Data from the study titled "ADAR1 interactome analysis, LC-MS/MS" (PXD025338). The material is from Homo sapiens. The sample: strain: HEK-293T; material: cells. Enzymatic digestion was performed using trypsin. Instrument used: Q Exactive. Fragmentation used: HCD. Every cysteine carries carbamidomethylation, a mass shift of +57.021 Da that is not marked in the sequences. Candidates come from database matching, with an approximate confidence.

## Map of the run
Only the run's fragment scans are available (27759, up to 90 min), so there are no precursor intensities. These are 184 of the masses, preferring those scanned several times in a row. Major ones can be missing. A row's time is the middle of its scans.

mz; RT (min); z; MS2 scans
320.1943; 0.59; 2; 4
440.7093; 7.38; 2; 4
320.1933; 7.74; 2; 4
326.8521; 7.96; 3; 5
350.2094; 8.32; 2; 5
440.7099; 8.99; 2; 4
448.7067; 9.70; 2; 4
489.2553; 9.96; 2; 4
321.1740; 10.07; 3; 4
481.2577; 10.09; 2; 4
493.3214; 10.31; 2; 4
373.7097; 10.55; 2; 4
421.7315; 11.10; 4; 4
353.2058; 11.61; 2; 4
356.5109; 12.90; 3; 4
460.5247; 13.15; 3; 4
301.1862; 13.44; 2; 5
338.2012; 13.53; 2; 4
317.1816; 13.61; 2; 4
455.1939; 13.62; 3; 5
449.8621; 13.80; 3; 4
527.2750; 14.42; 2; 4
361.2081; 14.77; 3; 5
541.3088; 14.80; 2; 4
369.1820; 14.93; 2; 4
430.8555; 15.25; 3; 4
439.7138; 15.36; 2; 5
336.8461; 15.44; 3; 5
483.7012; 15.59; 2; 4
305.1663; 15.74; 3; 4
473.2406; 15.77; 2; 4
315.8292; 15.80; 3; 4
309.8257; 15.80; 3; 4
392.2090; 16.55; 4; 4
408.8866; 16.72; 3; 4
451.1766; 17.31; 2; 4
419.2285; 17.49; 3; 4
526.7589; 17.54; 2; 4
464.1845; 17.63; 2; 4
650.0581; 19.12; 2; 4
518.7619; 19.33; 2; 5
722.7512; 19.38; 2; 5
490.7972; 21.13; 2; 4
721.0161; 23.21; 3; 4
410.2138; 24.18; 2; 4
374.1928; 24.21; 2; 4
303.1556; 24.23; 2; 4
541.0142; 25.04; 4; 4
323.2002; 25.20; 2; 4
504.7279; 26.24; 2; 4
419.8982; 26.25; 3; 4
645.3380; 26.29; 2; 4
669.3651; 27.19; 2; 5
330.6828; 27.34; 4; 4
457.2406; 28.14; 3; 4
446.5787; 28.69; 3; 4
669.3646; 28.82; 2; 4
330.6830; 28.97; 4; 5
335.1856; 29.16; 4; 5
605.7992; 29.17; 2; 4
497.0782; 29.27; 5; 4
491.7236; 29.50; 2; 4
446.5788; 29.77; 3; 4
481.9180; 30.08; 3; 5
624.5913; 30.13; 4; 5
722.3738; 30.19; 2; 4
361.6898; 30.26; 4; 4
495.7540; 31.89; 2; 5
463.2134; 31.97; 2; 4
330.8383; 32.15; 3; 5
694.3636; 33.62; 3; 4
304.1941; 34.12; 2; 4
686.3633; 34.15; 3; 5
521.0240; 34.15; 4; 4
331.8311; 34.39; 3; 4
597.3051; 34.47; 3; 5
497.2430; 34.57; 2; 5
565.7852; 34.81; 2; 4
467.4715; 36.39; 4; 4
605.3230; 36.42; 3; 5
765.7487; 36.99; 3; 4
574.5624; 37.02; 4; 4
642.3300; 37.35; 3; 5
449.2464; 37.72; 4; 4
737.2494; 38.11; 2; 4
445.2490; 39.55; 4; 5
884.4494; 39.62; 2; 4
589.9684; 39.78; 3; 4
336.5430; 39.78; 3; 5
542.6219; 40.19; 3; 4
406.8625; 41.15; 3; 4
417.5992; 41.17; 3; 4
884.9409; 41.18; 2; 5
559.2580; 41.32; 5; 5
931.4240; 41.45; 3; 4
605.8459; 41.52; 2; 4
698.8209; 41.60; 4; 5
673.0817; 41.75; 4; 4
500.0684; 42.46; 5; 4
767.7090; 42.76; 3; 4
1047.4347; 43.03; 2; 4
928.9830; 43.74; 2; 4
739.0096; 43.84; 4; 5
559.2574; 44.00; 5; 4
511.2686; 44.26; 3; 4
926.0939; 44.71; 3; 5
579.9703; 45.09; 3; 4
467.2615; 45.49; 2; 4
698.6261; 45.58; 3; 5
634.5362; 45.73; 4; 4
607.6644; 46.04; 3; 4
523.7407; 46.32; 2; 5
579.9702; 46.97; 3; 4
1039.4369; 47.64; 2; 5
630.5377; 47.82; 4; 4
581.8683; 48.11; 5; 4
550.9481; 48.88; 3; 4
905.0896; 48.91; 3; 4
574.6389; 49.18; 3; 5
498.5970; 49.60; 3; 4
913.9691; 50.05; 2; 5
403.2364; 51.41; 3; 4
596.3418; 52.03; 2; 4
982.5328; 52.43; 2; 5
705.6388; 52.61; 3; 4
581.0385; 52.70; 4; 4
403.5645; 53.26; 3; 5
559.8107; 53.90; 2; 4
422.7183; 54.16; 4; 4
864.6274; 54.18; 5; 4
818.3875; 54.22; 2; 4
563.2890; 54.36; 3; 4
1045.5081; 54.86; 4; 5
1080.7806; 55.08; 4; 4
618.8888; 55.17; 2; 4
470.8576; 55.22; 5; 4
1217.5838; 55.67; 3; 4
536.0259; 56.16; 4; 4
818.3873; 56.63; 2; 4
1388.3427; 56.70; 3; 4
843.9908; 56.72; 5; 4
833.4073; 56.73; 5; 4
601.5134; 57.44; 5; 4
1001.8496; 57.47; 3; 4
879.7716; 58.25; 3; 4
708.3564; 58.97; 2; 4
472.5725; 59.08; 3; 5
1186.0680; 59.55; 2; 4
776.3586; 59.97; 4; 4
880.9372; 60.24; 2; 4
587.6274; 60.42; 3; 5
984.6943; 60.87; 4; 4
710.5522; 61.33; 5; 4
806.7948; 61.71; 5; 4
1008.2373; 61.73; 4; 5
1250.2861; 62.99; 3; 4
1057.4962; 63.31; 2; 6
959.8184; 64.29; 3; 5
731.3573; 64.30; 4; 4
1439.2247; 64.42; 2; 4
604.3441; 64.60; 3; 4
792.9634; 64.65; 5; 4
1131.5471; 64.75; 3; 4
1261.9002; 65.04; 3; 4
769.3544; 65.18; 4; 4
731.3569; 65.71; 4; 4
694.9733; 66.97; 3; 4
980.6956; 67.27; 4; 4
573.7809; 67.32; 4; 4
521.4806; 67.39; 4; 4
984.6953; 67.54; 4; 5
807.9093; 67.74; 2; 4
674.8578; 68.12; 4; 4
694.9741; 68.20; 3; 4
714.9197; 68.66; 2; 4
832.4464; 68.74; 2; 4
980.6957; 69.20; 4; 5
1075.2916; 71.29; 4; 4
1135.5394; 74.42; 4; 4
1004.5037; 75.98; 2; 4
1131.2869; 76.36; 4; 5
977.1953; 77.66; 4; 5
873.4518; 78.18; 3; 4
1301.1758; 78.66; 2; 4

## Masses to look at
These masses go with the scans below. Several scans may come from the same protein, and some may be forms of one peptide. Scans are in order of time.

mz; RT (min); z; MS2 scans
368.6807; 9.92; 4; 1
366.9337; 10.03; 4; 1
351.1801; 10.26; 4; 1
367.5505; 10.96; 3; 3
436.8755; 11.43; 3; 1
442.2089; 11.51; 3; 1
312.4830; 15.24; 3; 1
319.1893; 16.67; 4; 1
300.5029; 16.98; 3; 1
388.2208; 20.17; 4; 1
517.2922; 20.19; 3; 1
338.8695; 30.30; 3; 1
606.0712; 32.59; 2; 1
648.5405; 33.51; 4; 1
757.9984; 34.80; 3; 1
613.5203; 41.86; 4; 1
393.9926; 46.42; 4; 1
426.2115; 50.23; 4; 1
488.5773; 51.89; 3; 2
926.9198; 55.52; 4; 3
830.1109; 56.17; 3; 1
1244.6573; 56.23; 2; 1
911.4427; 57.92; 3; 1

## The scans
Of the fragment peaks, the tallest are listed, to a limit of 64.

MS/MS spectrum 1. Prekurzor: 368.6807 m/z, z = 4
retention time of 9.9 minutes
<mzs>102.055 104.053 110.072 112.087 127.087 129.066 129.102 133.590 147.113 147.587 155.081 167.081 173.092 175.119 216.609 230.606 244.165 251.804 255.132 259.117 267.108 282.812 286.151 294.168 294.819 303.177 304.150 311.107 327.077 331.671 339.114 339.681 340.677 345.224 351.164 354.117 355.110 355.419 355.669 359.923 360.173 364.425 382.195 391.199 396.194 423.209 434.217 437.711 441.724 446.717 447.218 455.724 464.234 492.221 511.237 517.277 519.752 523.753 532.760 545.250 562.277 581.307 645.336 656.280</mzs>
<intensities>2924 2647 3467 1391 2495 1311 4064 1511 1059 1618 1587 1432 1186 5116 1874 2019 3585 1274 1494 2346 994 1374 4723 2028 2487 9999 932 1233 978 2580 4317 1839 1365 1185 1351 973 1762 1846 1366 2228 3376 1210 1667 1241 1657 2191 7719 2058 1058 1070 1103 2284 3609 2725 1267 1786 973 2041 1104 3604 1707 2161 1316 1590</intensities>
What each peak is: 102.055 imm(E); 104.053 imm(M); 110.072 imm(H); 112.087 imm(R-NH3); 147.587 b2^2; 175.119 y1; 267.108 internal-HE; 286.151 y2-NH3; 294.168 b2; 303.177 y2; 304.150 b7^3; 331.671 b5-H2O^2; 340.677 b5^2; 364.425 precursor-NH3^4; 382.195 b6-H2O^2; 391.199 b6^2; 423.209 b3; 434.217 y3; 446.717 b7-H2O^2; 447.218 b7-H2O^2 isotope; 455.724 b7^2; 511.237 b8-NH3^2; 519.752 b8^2; 545.250 y4-NH3; 562.277 y4
Best hit: RHEKETEQMQR [99%]
From: STE20-like serine/threonine-protein kinase (SLK, Q9H2G2)

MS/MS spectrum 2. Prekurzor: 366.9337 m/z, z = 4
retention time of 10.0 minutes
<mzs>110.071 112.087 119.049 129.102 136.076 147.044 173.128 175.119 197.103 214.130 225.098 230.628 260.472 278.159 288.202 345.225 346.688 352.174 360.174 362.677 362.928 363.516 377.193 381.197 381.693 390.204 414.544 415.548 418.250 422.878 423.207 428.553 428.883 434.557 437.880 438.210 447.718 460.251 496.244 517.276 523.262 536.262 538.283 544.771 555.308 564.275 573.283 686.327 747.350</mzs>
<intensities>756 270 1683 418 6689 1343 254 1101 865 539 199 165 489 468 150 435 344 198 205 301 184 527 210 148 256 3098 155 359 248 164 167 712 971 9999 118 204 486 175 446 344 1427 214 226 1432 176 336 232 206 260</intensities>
What each peak is: 110.071 imm(H); 112.087 imm(R-NH3); 136.076 imm(Y); 175.119 y1; 197.103 internal-SH-CO; 214.130 internal-GR; 225.098 internal-SH; 260.472 y6^3; 278.159 y4^2; 346.688 y5^2; 362.677 precursor-NH3^4; 362.928 precursor-NH3^4 isotope; 363.516 y9^3; 377.193 b3; 381.197 y6-H2O^2; 381.693 y6-NH3^2; 390.204 y6^2; 415.548 y10^3; 418.250 y3; 434.557 y11^3; 447.718 y7^2; 496.244 y8^2; 536.262 y9-NH3^2; 538.283 y4-NH3; 544.771 y9^2; 555.308 y4; 686.327 b6
Best hit: YGRPPDSHHSRR [90%]
From: Serine/arginine-rich splicing factor 2 (SRSF2, Q01130)

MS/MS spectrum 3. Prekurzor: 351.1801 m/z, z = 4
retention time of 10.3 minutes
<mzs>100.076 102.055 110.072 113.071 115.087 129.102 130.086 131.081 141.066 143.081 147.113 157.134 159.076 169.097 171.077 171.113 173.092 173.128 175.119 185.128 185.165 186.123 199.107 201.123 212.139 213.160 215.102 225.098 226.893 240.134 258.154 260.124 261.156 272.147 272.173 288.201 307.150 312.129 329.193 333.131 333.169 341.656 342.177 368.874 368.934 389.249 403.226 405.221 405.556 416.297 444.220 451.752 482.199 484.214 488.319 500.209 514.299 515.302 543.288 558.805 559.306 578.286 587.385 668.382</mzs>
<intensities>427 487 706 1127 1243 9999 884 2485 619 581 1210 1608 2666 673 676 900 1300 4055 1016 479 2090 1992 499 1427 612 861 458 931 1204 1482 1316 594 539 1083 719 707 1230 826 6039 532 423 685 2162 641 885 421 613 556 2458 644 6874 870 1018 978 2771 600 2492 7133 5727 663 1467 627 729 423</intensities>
What each peak is: 102.055 imm(E); 110.072 imm(H); 115.087 a2; 129.102 y1-H2O; 130.086 y1-NH3; 143.081 b2; 147.113 y1; 403.226 y6^2; 416.297 y3; 444.220 y11^3; 451.752 y7^2; 482.199 b5-H2O; 500.209 b5; 514.299 y4-NH3; 668.382 y5
Best hit: AANENPHHDIRK [99%]
From: Zinc finger CCHC domain-containing protein 7 (ZCCHC7, Q8N3Z6)

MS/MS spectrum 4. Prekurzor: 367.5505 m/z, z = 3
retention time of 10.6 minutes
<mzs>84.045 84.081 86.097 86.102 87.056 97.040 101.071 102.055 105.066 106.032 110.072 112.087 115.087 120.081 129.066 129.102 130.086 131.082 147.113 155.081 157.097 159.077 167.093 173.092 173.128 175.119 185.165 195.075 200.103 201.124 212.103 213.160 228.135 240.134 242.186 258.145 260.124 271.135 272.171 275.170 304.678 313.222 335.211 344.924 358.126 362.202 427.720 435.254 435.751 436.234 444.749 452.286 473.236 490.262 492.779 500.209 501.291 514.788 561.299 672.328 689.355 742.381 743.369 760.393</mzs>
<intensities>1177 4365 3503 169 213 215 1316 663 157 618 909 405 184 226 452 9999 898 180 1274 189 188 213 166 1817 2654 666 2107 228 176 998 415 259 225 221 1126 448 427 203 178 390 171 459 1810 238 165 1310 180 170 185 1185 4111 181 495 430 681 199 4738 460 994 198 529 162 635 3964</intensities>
What each peak is: 84.045 imm(Q-NH3); 84.081 imm(K-NH3); 86.097 imm(L/I); 101.071 imm(Q); 129.102 y1-H2O; 130.086 y1-NH3; 147.113 y1; 173.092 y3-NH3^2; 185.165 a2; 200.103 internal-AQ; 213.160 b2; 242.186 internal-LK; 258.145 y2-NH3; 275.170 y2; 313.222 internal-LKA; 362.202 y3; 436.234 y8-NH3^2; 444.749 y8^2; 473.236 y4-NH3; 490.262 y4; 492.779 y9-NH3^2; 501.291 y9^2; 561.299 y5; 672.328 y6-NH3; 689.355 y6; 742.381 y7-H2O; 743.369 y7-NH3; 760.393 y7
Best hit: VLKAQAQSQK [99%]
From: Large ribosomal subunit protein eL34 (RPL34, P49207)

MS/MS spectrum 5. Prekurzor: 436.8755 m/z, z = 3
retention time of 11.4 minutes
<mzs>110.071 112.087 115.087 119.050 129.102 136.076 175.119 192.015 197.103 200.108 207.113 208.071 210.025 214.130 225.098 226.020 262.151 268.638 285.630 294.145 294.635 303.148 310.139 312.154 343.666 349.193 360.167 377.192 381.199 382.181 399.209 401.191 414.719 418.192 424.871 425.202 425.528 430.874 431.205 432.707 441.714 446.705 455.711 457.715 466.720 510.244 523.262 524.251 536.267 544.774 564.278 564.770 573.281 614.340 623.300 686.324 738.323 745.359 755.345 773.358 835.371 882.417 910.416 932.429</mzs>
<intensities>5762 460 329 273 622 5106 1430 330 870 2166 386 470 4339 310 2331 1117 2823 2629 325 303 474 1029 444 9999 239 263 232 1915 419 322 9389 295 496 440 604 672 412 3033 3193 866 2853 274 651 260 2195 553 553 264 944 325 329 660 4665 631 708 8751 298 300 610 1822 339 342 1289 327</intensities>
Relative to scan 2, the neutral mass is about 156.10 Da lighter. Recurring here: that scan's b3, b6 and y1. Moved by the same mass, divided by the ion's charge: that scan's y3 to 262.151 (y2 here), y4 to 399.209 (y3 here), y4^2 to 200.108 (y3^2 here), y5^2 to 268.638 (y4^2 here), y6^2 to 312.154 (y5^2 here).
What each peak is: 110.071 imm(H); 112.087 imm(R-NH3); 136.076 imm(Y); 175.119 y1; 197.103 internal-SH-CO; 200.108 y3^2; 214.130 internal-GR; 225.098 internal-SH; 262.151 y2; 268.638 y4^2; 303.148 y5-H2O^2; 310.139 internal-PPD; 312.154 y5^2; 343.666 b6^2; 360.167 b3-NH3; 377.192 b3; 381.199 y3-H2O; 382.181 y3-NH3; 399.209 y3; 418.192 y7^2; 430.874 precursor-H2O^3; 431.205 precursor-NH3^3; 446.705 b8-H2O^2; 455.711 b8^2; 457.715 y8-H2O^2; 466.720 y8^2; 536.267 y4; 544.774 y9^2; 564.278 y10-H2O^2; 564.770 y10-NH3^2; 573.281 y10^2; 623.300 y5; 686.324 b6; 738.323 y6; 745.359 a7; 755.345 b7-H2O; 773.358 b7; 835.371 y7; 882.417 a8; 910.416 b8; 932.429 y8
Best hit: YGRPPDSHHSR [90%]
From: Serine/arginine-rich splicing factor 2 (SRSF2, Q01130)

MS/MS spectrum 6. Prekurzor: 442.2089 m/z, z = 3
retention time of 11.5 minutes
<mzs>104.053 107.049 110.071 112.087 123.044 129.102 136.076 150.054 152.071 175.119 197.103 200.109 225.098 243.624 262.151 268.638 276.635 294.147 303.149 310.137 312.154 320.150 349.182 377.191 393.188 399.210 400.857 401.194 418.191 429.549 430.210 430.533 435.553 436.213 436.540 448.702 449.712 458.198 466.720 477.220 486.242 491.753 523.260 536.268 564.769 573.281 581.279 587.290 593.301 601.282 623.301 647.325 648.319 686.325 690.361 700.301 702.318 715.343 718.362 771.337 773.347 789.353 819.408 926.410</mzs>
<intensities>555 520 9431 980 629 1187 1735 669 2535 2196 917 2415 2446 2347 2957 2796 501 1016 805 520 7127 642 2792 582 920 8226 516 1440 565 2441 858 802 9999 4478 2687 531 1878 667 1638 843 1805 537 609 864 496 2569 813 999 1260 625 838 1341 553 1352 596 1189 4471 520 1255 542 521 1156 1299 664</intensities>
What each peak is: 110.071 imm(H); 112.087 imm(R-NH3); 136.076 imm(Y); 175.119 y1; 197.103 internal-SH-CO; 200.109 y3^2; 225.098 internal-SH; 262.151 y2; 268.638 y4^2; 294.147 b5^2; 303.149 y5-H2O^2; 312.154 y5^2; 377.191 b3; 399.210 y3; 418.191 y7^2; 536.268 y4; 581.279 y10^2; 587.290 b5; 623.301 y5; 702.318 b6; 771.337 b7-H2O; 789.353 b7; 926.410 b8
Best hit: YGRP(+15.99)PDSHHSR [25%]; YGRPP(+15.99)DSHHSR [5%]; none of these [70%]
These differ only in where the modification sits.
From: Serine/arginine-rich splicing factor 2 (SRSF2, Q01130), if the peptide is right

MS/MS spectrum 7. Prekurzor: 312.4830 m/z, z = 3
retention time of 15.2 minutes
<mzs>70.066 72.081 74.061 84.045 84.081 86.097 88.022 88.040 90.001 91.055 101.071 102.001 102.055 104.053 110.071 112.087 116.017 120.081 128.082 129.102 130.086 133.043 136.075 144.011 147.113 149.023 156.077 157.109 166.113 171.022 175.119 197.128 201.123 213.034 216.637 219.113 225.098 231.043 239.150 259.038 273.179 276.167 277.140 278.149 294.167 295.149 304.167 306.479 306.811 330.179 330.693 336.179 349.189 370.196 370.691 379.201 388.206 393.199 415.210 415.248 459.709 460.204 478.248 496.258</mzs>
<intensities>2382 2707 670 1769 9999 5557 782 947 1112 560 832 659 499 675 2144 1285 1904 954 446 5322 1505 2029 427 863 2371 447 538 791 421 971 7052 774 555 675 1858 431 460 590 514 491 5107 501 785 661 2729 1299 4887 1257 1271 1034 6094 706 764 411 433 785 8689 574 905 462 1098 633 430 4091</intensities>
What each peak is: 74.061 imm(T); 86.097 imm(L/I); 88.040 imm(D); 112.087 imm(R-NH3); 133.043 a1; 157.109 y1-H2O; 166.113 y2^2; 175.119 y1; 216.637 y3^2; 273.179 y4^2; 306.479 precursor-H2O^3; 306.811 precursor-NH3^3; 330.693 y5^2; 379.201 y6-H2O^2; 388.206 y6^2
Best hit: CDDLTRR [99%]
From: Probable ATP-dependent RNA helicase DDX17 (DDX17, Q92841)

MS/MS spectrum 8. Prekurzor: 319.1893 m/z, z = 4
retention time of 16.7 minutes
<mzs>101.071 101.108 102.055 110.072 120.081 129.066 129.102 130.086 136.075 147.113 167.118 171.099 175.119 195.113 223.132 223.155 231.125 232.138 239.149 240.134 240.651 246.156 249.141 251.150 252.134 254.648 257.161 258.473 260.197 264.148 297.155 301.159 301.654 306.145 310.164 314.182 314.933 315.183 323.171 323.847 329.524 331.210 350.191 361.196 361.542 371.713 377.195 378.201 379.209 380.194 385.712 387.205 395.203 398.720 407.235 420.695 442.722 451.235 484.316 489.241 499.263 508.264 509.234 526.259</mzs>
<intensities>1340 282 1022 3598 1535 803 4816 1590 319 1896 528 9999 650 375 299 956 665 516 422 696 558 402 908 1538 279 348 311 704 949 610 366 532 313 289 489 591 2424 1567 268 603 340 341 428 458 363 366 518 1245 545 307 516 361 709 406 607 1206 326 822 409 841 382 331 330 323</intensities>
What each peak is: 101.071 imm(Q); 101.108 imm(K); 102.055 imm(E); 110.072 imm(H); 129.102 y1-H2O; 130.086 y1-NH3; 147.113 y1; 223.155 a2; 251.150 b2; 258.473 b6^3; 260.197 y2; 301.159 b7^3; 310.164 b5-NH3^2; 314.933 precursor-NH3^4; 315.183 precursor-NH3^4 isotope; 361.196 b3-H2O; 377.195 internal-EKH-H2O; 378.201 b6-H2O^2; 379.209 b3; 387.205 b6^2; 395.203 internal-EKH; 442.722 b7-NH3^2; 451.235 b7^2; 484.316 y4-NH3; 499.263 b8-NH3^2
Best hit: HLQEKHQLLK [99%]
From: STE20-like serine/threonine-protein kinase (SLK, Q9H2G2)

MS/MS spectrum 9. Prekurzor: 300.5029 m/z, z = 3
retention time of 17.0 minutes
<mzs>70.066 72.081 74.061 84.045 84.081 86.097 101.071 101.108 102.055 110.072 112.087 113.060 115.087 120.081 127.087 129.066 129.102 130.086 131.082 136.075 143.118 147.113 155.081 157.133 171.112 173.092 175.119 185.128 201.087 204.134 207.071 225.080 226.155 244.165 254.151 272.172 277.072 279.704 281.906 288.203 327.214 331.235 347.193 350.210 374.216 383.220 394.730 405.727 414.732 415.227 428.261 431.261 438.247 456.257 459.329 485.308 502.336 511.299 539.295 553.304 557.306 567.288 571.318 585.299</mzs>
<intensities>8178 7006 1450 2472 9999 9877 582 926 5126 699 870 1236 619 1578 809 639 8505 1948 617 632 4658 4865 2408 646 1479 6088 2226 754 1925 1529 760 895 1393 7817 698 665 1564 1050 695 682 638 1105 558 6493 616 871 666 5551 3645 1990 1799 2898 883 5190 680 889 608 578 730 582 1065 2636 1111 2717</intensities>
What each peak is: 70.066 imm(P); 74.061 y1^2; 84.045 imm(E-H2O); 84.081 imm(K-NH3); 86.097 imm(L/I); 101.108 imm(K); 102.055 imm(E); 112.087 imm(R-NH3); 129.102 y1-H2O; 130.086 y1-NH3; 147.113 y1; 173.092 a2; 201.087 b2; 226.155 y2-H2O; 244.165 y2; 327.214 internal-GIR; 350.210 y6^2; 405.727 y7-H2O^2; 414.732 y7^2; 456.257 internal-EGIR; 511.299 y4-H2O
Best hit: AEGIREPK [95%]
From: 28S rRNA (cytosine(4447)-C(5))-methyltransferase (NOP2, P46087)

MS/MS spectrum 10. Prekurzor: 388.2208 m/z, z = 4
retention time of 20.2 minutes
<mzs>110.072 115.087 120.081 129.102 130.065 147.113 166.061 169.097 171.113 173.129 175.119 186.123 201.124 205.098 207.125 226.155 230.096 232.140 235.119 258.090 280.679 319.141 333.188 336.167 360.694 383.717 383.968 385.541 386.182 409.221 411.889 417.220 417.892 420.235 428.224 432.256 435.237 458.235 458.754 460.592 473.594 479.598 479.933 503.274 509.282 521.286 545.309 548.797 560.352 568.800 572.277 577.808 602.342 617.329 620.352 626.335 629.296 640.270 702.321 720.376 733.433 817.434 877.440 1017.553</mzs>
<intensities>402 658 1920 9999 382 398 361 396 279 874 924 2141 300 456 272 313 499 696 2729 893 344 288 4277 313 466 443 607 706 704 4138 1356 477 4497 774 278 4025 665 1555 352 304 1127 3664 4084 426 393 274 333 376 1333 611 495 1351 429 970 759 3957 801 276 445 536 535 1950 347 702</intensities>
What each peak is: 110.072 imm(H); 171.113 b2; 173.129 internal-TV-CO; 175.119 y1; 186.123 internal-GK; 201.124 internal-TV; 207.125 internal-PH-CO; 226.155 internal-KP; 230.096 internal-PC-CO; 232.140 y2; 235.119 internal-PH; 258.090 internal-PC; 280.679 y5^2; 333.188 y3; 336.167 internal-PHT; 360.694 y6^2; 383.717 precursor-H2O^4; 383.968 precursor-NH3^4; 385.541 y10^3; 386.182 internal-PCK; 409.221 y7^2; 417.892 y11^3; 420.235 internal-GKPH; 432.256 y4; 435.237 internal-PHTV; 458.754 y8^2; 460.592 y12^3; 479.598 y13^3; 479.933 y13^3 isotope; 509.282 y9^2; 560.352 y5; 568.800 y10-H2O^2; 577.808 y10^2; 626.335 y11^2; 720.376 y6; 733.433 b7; 817.434 y7; 1017.553 y9
Best hit: IGKPHTVPCKVTGR [99%]
From: Small ribosomal subunit protein uS5 (RPS2, P15880)

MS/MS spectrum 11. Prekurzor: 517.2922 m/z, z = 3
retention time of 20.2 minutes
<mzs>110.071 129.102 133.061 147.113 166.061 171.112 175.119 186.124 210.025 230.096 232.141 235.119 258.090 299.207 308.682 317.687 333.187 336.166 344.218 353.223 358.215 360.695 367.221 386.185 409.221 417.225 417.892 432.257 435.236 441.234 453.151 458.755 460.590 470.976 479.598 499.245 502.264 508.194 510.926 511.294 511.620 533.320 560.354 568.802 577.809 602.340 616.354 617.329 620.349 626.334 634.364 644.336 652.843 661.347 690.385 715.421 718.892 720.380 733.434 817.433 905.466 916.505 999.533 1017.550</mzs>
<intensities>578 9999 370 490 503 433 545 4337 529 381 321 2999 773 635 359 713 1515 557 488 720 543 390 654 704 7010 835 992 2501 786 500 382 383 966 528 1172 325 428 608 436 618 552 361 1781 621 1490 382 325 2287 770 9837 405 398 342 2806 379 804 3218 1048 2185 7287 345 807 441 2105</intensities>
The same neutral mass as scan 10, at another charge and at about the same time. The peaks in common include that scan's y7^2, y8^2, y9, y10^2, y11^2, y11^3, y12^3 and y13^3.
What each peak is: 110.071 imm(H); 171.112 b2; 175.119 y1; 186.124 internal-GK; 230.096 internal-PC-CO; 232.141 y2; 235.119 internal-PH; 258.090 internal-PC; 299.207 b3; 308.682 b6-H2O^2; 317.687 b6^2; 333.187 y3; 336.166 internal-PHT; 358.215 b7-H2O^2; 360.695 y6^2; 367.221 b7^2; 386.185 internal-PCK; 409.221 y7^2; 417.892 y11^3; 432.257 y4; 435.236 internal-PHTV; 458.755 y8^2; 460.590 y12^3; 479.598 y13^3; 511.294 precursor-H2O^3; 511.620 precursor-NH3^3; 533.320 b5; 560.354 y5; 568.802 y10-H2O^2; 577.809 y10^2; 616.354 b6-H2O; 626.334 y11^2; 634.364 b6; 690.385 y12^2; 715.421 b7-H2O; 718.892 y13^2; 720.380 y6; 733.434 b7; 817.433 y7; 916.505 y8; 999.533 y9-H2O; 1017.550 y9
Best hit: IGKPHTVPCKVTGR [99%]
From: Small ribosomal subunit protein uS5 (RPS2, P15880)

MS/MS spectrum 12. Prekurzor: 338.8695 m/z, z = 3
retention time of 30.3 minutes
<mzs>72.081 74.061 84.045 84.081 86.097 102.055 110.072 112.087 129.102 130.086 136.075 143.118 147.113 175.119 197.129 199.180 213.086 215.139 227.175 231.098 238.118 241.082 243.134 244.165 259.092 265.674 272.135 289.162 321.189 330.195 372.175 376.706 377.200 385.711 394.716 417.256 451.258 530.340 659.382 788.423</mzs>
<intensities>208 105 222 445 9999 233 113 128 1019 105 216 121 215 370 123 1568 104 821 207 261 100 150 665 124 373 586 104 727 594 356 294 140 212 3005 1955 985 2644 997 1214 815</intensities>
What each peak is: 84.045 imm(E-H2O); 84.081 imm(K-NH3); 86.097 imm(L/I); 102.055 imm(E); 112.087 imm(R-NH3); 175.119 y1; 199.180 a2; 215.139 internal-IE-CO; 227.175 b2; 231.098 internal-EE-CO; 241.082 internal-EE-H2O; 243.134 internal-IE; 259.092 internal-EE; 265.674 y4^2; 272.135 y2-NH3; 289.162 y2; 321.189 y5-H2O^2; 330.195 y5^2; 372.175 internal-IEE; 385.711 y6-H2O^2; 394.716 y6^2; 417.256 y3; 451.258 y7^2; 530.340 y4; 659.382 y5; 788.423 y6
Best hit: LIEELKNR [99%]
From: STE20-like serine/threonine-protein kinase (SLK, Q9H2G2)

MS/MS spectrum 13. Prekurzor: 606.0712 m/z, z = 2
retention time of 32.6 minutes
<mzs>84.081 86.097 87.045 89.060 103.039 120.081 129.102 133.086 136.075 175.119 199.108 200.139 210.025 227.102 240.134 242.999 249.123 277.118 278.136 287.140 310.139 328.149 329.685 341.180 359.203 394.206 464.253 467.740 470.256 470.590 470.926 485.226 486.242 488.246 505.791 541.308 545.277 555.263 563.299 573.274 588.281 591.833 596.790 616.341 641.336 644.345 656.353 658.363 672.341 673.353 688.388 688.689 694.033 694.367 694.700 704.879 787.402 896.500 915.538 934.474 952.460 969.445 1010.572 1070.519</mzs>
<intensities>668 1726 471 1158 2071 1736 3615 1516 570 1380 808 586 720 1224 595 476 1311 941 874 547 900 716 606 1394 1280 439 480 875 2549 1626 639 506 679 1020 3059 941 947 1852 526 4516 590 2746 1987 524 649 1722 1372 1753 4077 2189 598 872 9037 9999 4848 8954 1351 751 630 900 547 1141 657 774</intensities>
What each peak is: -
Best hit: unassigned

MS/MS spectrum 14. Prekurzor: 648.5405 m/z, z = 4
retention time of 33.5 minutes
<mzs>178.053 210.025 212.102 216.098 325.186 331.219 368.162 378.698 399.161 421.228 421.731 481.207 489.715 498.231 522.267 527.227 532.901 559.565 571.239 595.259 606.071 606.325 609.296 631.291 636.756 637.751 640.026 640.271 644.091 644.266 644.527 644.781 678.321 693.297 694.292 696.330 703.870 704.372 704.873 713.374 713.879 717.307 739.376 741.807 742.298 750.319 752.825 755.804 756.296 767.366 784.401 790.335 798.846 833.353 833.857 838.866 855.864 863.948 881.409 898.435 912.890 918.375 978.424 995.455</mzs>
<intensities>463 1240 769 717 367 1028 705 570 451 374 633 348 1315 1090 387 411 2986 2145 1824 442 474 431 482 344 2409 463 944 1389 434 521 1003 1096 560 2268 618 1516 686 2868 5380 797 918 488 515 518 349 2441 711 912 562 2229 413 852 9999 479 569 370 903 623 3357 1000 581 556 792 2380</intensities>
What each peak is: 212.102 internal-NP; 325.186 internal-PNL; 331.219 y2; 368.162 y5^2; 498.231 b9^2; 522.267 b4; 532.901 y12^3; 571.239 y8^2; 595.259 b11-NH3^2; 609.296 b5; 636.756 y9^2; 678.321 b6-H2O; 693.297 y10^2; 696.330 b6; 717.307 y5-H2O; 739.376 a7; 741.807 y11-NH3^2; 750.319 y11^2; 767.366 b7; 790.335 y12-NH3^2; 798.846 y12^2; 855.864 y13^2; 881.409 b8; 912.890 y14^2; 995.455 b9
Best hit: YRTTSSANNPNLMYQDECDRR [99%]
From: Probable ATP-dependent RNA helicase DDX17 (DDX17, Q92841)

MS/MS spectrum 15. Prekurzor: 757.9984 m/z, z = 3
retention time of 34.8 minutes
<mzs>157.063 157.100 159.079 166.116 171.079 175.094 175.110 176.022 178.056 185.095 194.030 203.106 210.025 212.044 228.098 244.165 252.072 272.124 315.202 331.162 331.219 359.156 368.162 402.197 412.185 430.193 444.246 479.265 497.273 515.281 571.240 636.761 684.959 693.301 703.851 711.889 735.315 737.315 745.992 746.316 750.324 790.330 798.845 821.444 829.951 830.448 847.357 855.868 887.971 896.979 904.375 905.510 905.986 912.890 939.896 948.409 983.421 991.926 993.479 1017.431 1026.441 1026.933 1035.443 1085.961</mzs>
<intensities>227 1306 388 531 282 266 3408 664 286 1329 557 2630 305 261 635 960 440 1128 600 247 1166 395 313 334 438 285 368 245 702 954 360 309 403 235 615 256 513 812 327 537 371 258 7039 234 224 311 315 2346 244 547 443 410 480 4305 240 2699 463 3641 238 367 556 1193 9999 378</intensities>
Relative to scan 14, this peptide measures about 319.16 Da lighter. The peaks in common include scan 14's y5^2, y8^2, y9^2, y10^2, y11^2, y12^2, y13^2 and y14^2. Moved by the same mass: scan 14's b4 to 203.106 (b2 here).
What each peak is: 166.116 y2^2; 175.110 a2; 185.095 b2-H2O; 203.106 b2; 272.124 b3-H2O; 331.219 y2; 359.156 b4-H2O; 368.162 y5^2; 430.193 b5-H2O; 571.240 y8^2; 636.761 y9^2; 693.301 y10^2; 735.315 y5; 750.324 y11^2; 790.330 y12-NH3^2; 798.845 y12^2; 847.357 y13-NH3^2; 855.868 y13^2; 904.375 y14-NH3^2; 912.890 y14^2; 939.896 y15-NH3^2; 948.409 y15^2; 983.421 y16-NH3^2; 991.926 y16^2; 1026.441 y17-H2O^2; 1026.933 y17-NH3^2; 1035.443 y17^2; 1085.961 y18^2
Best hit: TTSSANNPNLMYQDECDRR [99%]
From: Probable ATP-dependent RNA helicase DDX17 (DDX17, Q92841)

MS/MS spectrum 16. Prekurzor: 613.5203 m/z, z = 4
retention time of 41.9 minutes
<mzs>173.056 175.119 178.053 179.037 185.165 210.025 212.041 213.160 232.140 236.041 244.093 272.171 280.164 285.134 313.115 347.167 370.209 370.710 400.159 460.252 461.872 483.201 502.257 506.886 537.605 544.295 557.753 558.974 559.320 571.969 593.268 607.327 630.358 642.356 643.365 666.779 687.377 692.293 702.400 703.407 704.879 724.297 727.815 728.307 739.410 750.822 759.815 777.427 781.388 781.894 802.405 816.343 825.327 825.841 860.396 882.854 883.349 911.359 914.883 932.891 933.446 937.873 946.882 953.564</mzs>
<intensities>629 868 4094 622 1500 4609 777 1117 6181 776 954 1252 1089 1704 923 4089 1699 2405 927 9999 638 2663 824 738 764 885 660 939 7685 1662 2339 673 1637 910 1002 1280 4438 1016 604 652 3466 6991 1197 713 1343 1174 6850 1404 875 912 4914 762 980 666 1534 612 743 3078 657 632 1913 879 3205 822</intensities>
What each peak is: 173.056 internal-DG; 175.119 y1; 185.165 internal-VL-CO; 213.160 internal-VL; 232.140 y2; 244.093 internal-DGA; 280.164 y5^2; 285.134 b2; 347.167 y3; 400.159 b3; 460.252 y4; 483.201 b12^3; 506.886 b13^3; 557.753 b9^2; 559.320 y5; 593.268 b10^2; 630.358 y6; 666.779 b11^2; 687.377 y7; 724.297 b12^2; 750.822 b13-H2O^2; 759.815 b13^2; 802.405 y8; 816.343 b14-H2O^2; 825.327 b14^2; 882.854 b15^2; 883.349 b15^2 isotope; 911.359 b16^2; 933.446 y9; 937.873 b17-H2O^2; 946.882 b17^2
Best hit: FHDKRDAEDAM(+15.99)DAMDGAVLDGR [99%]
From: Serine/arginine-rich splicing factor 2 (SRSF2, Q01130)

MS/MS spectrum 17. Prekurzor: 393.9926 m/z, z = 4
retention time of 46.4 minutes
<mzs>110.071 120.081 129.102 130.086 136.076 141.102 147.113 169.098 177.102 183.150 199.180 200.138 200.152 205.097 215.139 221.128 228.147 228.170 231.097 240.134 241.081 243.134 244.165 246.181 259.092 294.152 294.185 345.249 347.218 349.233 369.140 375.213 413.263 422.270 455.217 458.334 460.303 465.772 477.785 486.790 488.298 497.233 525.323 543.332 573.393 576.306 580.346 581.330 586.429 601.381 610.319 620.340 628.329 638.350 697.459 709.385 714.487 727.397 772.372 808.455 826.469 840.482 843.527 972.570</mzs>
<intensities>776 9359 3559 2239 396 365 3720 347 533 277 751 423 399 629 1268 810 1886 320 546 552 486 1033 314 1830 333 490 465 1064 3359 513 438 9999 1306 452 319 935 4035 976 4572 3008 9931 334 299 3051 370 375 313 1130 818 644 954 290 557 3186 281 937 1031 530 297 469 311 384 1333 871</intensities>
What each peak is: 120.081 imm(F); 129.102 y1-H2O; 130.086 y1-NH3; 147.113 y1; 200.152 a2; 215.139 internal-IE-CO; 228.147 b2; 228.170 y2-H2O; 231.097 internal-EE-CO; 241.081 internal-EE-H2O; 243.134 internal-IE; 246.181 y2; 259.092 internal-EE; 345.249 y3; 347.218 a3; 349.233 y6-NH3^2; 375.213 b3; 413.263 y7-H2O^2; 422.270 y7^2; 458.334 y4; 460.303 a4; 477.785 y8-H2O^2; 486.790 y8^2; 488.298 b4; 543.332 y9^2; 586.429 y5; 601.381 b5; 697.459 y6-NH3; 714.487 y6; 843.527 y7; 972.570 y8
Best hit: RAFLIEEQKIVVK [99%]
From: Large ribosomal subunit protein eL34 (RPL34, P49207)

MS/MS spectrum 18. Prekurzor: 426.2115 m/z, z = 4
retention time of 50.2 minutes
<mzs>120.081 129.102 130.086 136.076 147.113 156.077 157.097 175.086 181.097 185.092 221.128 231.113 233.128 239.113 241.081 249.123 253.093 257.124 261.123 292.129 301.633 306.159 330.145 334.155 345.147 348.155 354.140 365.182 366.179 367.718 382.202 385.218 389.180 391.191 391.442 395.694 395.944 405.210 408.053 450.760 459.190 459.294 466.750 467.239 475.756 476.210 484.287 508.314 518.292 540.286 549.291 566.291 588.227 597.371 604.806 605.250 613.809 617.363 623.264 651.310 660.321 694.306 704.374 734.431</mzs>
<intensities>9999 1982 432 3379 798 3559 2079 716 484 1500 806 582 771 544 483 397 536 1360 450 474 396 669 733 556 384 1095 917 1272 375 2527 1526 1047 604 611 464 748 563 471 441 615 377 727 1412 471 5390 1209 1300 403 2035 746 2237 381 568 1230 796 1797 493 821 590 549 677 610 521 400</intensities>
What each peak is: 120.081 imm(F); 136.076 imm(Y); 156.077 y1; 157.097 a2; 185.092 b2; 221.128 internal-FT-CO; 231.113 internal-FT-H2O; 233.128 internal-PY-CO; 239.113 y2-H2O; 249.123 internal-FT; 253.093 internal-DH; 257.124 y2; 261.123 internal-PY; 292.129 internal-YQ; 330.145 b3-H2O; 348.155 b3; 354.140 internal-TDH; 366.179 internal-DHL; 367.718 y6^2; 385.218 y3; 389.180 internal-PYQ; 459.190 b4-NH3; 466.750 y8-H2O^2; 467.239 y8-NH3^2; 475.756 y8^2; 476.210 b4; 484.287 y4; 540.286 y9-H2O^2; 549.291 y9^2; 588.227 b5-NH3; 597.371 y5; 604.806 y10-H2O^2; 605.250 b5; 613.809 y10^2; 734.431 y6
Best hit: SPYQEFTDHLVKTH [99%]
From: Small ribosomal subunit protein uS5 (RPS2, P15880)

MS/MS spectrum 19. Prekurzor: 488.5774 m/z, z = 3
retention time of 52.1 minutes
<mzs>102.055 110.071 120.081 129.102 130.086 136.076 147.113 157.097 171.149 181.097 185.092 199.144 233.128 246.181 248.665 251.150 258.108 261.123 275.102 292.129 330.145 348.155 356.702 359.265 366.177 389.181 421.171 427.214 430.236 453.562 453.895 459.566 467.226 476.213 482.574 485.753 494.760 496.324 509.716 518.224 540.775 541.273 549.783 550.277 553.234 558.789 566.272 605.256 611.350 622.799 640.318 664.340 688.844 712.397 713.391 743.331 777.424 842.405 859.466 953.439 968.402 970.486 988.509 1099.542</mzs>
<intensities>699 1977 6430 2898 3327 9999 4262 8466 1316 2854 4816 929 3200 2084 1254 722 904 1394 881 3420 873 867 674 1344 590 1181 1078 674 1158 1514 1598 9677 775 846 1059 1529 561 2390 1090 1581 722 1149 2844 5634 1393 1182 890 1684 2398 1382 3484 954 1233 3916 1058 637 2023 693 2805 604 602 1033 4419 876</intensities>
Relative to scan 18, this peptide measures about 238.11 Da lighter. Shared peaks include that scan's b2, b3, b4 and b5. Shifted by that mass, divided by the ion's charge: that scan's y3 to 147.113 (y1 here), y4 to 246.181 (y2 here), y5 to 359.265 (y3 here), y6 to 496.324 (y4 here), y6^2 to 248.665 (y4^2 here).
What each peak is: 102.055 imm(E); 110.071 imm(H); 120.081 imm(F); 129.102 y1-H2O; 130.086 y1-NH3; 136.076 imm(Y); 147.113 y1; 157.097 a2; 185.092 b2; 233.128 internal-PY-CO; 246.181 y2; 248.665 y4^2; 251.150 internal-HL; 258.108 internal-QE; 261.123 internal-PY; 292.129 internal-YQ; 330.145 b3-H2O; 348.155 b3; 356.702 y6^2; 359.265 y3; 366.177 internal-DHL; 389.181 internal-PYQ; 421.171 internal-YQE; 427.214 y10^3; 430.236 y7^2; 459.566 y11^3; 467.226 internal-TDHL; 476.213 b4; 482.574 precursor-H2O^3; 485.753 y8-H2O^2; 494.760 y8^2; 496.324 y4; 518.224 internal-PYQE; 549.783 y9-H2O^2; 550.277 y9-NH3^2; 553.234 b9^2; 558.789 y9^2; 605.256 b5; 611.350 y5; 640.318 y10^2; 688.844 y11^2; 712.397 y6; 859.466 y7; 968.402 b8; 988.509 y8; 1099.542 y9-NH3
Best hit: SPYQEFTDHLVK [99%]
From: Small ribosomal subunit protein uS5 (RPS2, P15880)

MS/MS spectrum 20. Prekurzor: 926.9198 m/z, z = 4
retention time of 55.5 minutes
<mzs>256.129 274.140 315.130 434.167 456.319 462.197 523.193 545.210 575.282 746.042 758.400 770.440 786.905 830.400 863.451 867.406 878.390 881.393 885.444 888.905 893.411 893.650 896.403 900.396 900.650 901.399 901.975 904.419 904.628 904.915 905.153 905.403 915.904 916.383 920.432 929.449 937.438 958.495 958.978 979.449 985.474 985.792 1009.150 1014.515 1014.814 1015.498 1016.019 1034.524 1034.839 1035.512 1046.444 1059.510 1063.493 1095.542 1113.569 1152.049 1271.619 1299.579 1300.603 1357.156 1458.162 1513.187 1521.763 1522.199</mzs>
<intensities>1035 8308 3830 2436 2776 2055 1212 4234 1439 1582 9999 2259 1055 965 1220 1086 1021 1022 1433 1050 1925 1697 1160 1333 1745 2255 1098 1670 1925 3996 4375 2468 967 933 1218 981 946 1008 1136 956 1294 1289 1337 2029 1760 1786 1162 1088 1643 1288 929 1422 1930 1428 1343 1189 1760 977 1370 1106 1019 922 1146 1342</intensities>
What each peak is: -
Best hit: not identified

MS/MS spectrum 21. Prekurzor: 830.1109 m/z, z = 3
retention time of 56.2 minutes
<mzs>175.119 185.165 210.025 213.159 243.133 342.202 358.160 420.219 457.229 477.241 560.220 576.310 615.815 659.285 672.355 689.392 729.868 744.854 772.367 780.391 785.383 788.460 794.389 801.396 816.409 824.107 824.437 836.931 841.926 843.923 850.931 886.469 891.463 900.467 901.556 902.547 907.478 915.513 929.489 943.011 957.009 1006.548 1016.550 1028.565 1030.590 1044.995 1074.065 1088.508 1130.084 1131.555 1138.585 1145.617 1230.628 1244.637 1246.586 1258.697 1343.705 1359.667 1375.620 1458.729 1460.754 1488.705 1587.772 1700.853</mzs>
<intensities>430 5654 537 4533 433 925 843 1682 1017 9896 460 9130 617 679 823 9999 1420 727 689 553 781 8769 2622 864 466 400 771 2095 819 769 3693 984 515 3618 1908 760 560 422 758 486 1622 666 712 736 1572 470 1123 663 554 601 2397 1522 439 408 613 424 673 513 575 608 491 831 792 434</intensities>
What each peak is: 175.119 y1; 185.165 a2; 213.159 b2; 243.133 internal-LE; 342.202 b3; 358.160 internal-LED; 420.219 y4; 457.229 b4; 477.241 y5; 576.310 y6; 615.815 b11^2; 659.285 b6; 672.355 b12^2; 689.392 y7; 729.868 b13^2; 772.367 b7; 785.383 b14-H2O^2; 788.460 y8; 794.389 b14^2; 824.107 precursor-H2O^3; 824.437 precursor-NH3^3; 841.926 b15-H2O^2; 850.931 b15^2; 891.463 b16-H2O^2; 900.467 b8; 915.513 y17^2; 957.009 b17^2; 1006.548 b18^2; 1016.550 y19^2; 1028.565 b9; 1030.590 y10; 1074.065 y20^2; 1138.585 y21^2; 1145.617 y11; 1230.628 b11; 1258.697 y12; 1343.705 b12; 1458.729 b13; 1460.754 y14; 1587.772 b14; 1700.853 b15
Best hit: VLEDSDLKKSDIDEIVLVGGSTR [99%]
From: Endoplasmic reticulum chaperone BiP (HSPA5, P11021)

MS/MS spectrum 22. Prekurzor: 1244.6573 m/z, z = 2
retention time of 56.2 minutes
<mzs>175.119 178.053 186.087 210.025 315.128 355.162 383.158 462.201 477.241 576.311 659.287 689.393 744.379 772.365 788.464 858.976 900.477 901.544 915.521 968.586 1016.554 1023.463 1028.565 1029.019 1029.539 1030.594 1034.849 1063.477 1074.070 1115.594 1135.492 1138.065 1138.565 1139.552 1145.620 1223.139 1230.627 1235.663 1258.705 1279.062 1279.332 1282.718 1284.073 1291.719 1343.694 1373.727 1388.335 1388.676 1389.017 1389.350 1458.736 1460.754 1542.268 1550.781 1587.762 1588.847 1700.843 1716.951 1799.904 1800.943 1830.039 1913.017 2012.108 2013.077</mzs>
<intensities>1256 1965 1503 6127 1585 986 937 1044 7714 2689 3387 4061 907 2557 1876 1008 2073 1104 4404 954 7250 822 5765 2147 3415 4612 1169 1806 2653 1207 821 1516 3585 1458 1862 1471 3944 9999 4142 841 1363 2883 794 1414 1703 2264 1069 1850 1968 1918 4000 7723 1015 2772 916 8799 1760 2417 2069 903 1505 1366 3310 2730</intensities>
Same neutral mass as scan 21, at another charge and at about the same time. Shared peaks include scan 21's y10, y11, y12, y14, y17^2, y19^2, y20^2 and y21^2.
What each peak is: 175.119 y1; 477.241 y5; 576.311 y6; 659.287 b6; 689.393 y7; 744.379 a7; 772.365 b7; 788.464 y8; 858.976 y16^2; 900.477 b8; 901.544 y9; 915.521 y17^2; 1016.554 y19^2; 1028.565 b9; 1030.594 y10; 1074.070 y20^2; 1115.594 b10; 1138.565 y21^2; 1145.620 y11; 1230.627 b11; 1235.663 precursor-H2O^2; 1258.705 y12; 1343.694 b12; 1373.727 y13; 1458.736 b13; 1460.754 y14; 1587.762 b14; 1588.847 y15; 1700.843 b15; 1716.951 y16; 1799.904 b16; 1830.039 y17; 1913.017 b17; 2012.108 b18
Best hit: VLEDSDLKKSDIDEIVLVGGSTR [99%]
From: Endoplasmic reticulum chaperone BiP (HSPA5, P11021)

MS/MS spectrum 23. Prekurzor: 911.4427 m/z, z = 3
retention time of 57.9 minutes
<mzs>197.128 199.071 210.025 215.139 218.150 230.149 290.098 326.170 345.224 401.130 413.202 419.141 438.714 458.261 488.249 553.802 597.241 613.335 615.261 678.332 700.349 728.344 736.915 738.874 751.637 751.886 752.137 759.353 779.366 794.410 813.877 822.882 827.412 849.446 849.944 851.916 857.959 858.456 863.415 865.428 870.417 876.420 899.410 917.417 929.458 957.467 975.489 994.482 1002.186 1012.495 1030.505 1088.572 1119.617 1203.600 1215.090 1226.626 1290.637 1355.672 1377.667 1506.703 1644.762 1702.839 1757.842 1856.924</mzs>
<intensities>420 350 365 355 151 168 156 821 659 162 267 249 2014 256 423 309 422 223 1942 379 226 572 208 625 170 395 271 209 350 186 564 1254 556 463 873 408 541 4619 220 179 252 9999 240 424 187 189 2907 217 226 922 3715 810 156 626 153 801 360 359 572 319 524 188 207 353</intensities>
What each peak is: -
Best hit: unidentified

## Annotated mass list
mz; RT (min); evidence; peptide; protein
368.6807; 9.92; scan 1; RHEKETEQMQR; SLK
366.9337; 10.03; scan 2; YGRPPDSHHSRR; SRSF2
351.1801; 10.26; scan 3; AANENPHHDIRK; ZCCHC7
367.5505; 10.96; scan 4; VLKAQAQSQK; RPL34
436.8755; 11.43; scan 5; YGRPPDSHHSR; SRSF2
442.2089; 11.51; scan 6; YGRP(+15.99)PDSHHSR (only a guess); SRSF2, if the peptide is right
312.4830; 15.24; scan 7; CDDLTRR; DDX17
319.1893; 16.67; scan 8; HLQEKHQLLK; SLK
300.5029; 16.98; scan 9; AEGIREPK; NOP2
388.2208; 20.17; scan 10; IGKPHTVPCKVTGR; RPS2
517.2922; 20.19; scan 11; IGKPHTVPCKVTGR; RPS2
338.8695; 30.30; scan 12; LIEELKNR; SLK
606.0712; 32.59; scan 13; unknown; -
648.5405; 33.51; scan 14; YRTTSSANNPNLMYQDECDRR; DDX17
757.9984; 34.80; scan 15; TTSSANNPNLMYQDECDRR; DDX17
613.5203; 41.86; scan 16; FHDKRDAEDAM(+15.99)DAMDGAVLDGR; SRSF2
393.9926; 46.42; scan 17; RAFLIEEQKIVVK; RPL34
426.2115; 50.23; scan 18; SPYQEFTDHLVKTH; RPS2
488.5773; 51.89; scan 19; SPYQEFTDHLVK; RPS2
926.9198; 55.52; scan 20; unknown; -
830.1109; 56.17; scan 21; VLEDSDLKKSDIDEIVLVGGSTR; HSPA5
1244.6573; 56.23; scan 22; VLEDSDLKKSDIDEIVLVGGSTR; HSPA5
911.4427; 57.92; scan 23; unknown; -

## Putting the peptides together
- Scans 1, 8 and 12: 3 peptides of STE20-like serine/threonine-protein kinase (SLK, Q9H2G2). These scans cover residues 1015-1024, 1041-1051 and 1056-1063 of its 1235 residues.
- Scans 2, 5 and 16: 3 peptides of Serine/arginine-rich splicing factor 2 (SRSF2, Q01130). These scans cover residues 62-83 and 92-103 of its 221 residues. Scan 6 may belong here too.
- Scans 4 and 17: 2 peptides of Large ribosomal subunit protein eL34 (RPL34, P49207). These scans cover residues 93-115 of its 117 residues.
- Scans 7, 14 and 15: 3 peptides of Probable ATP-dependent RNA helicase DDX17 (DDX17, Q92841). These scans cover residues 431-437 and 567-587 of its 729 residues.
- Scans 10, 11, 18 and 19: 3 peptides of Small ribosomal subunit protein uS5 (RPS2, P15880). These scans cover residues 174-187 and 264-277 of its 293 residues.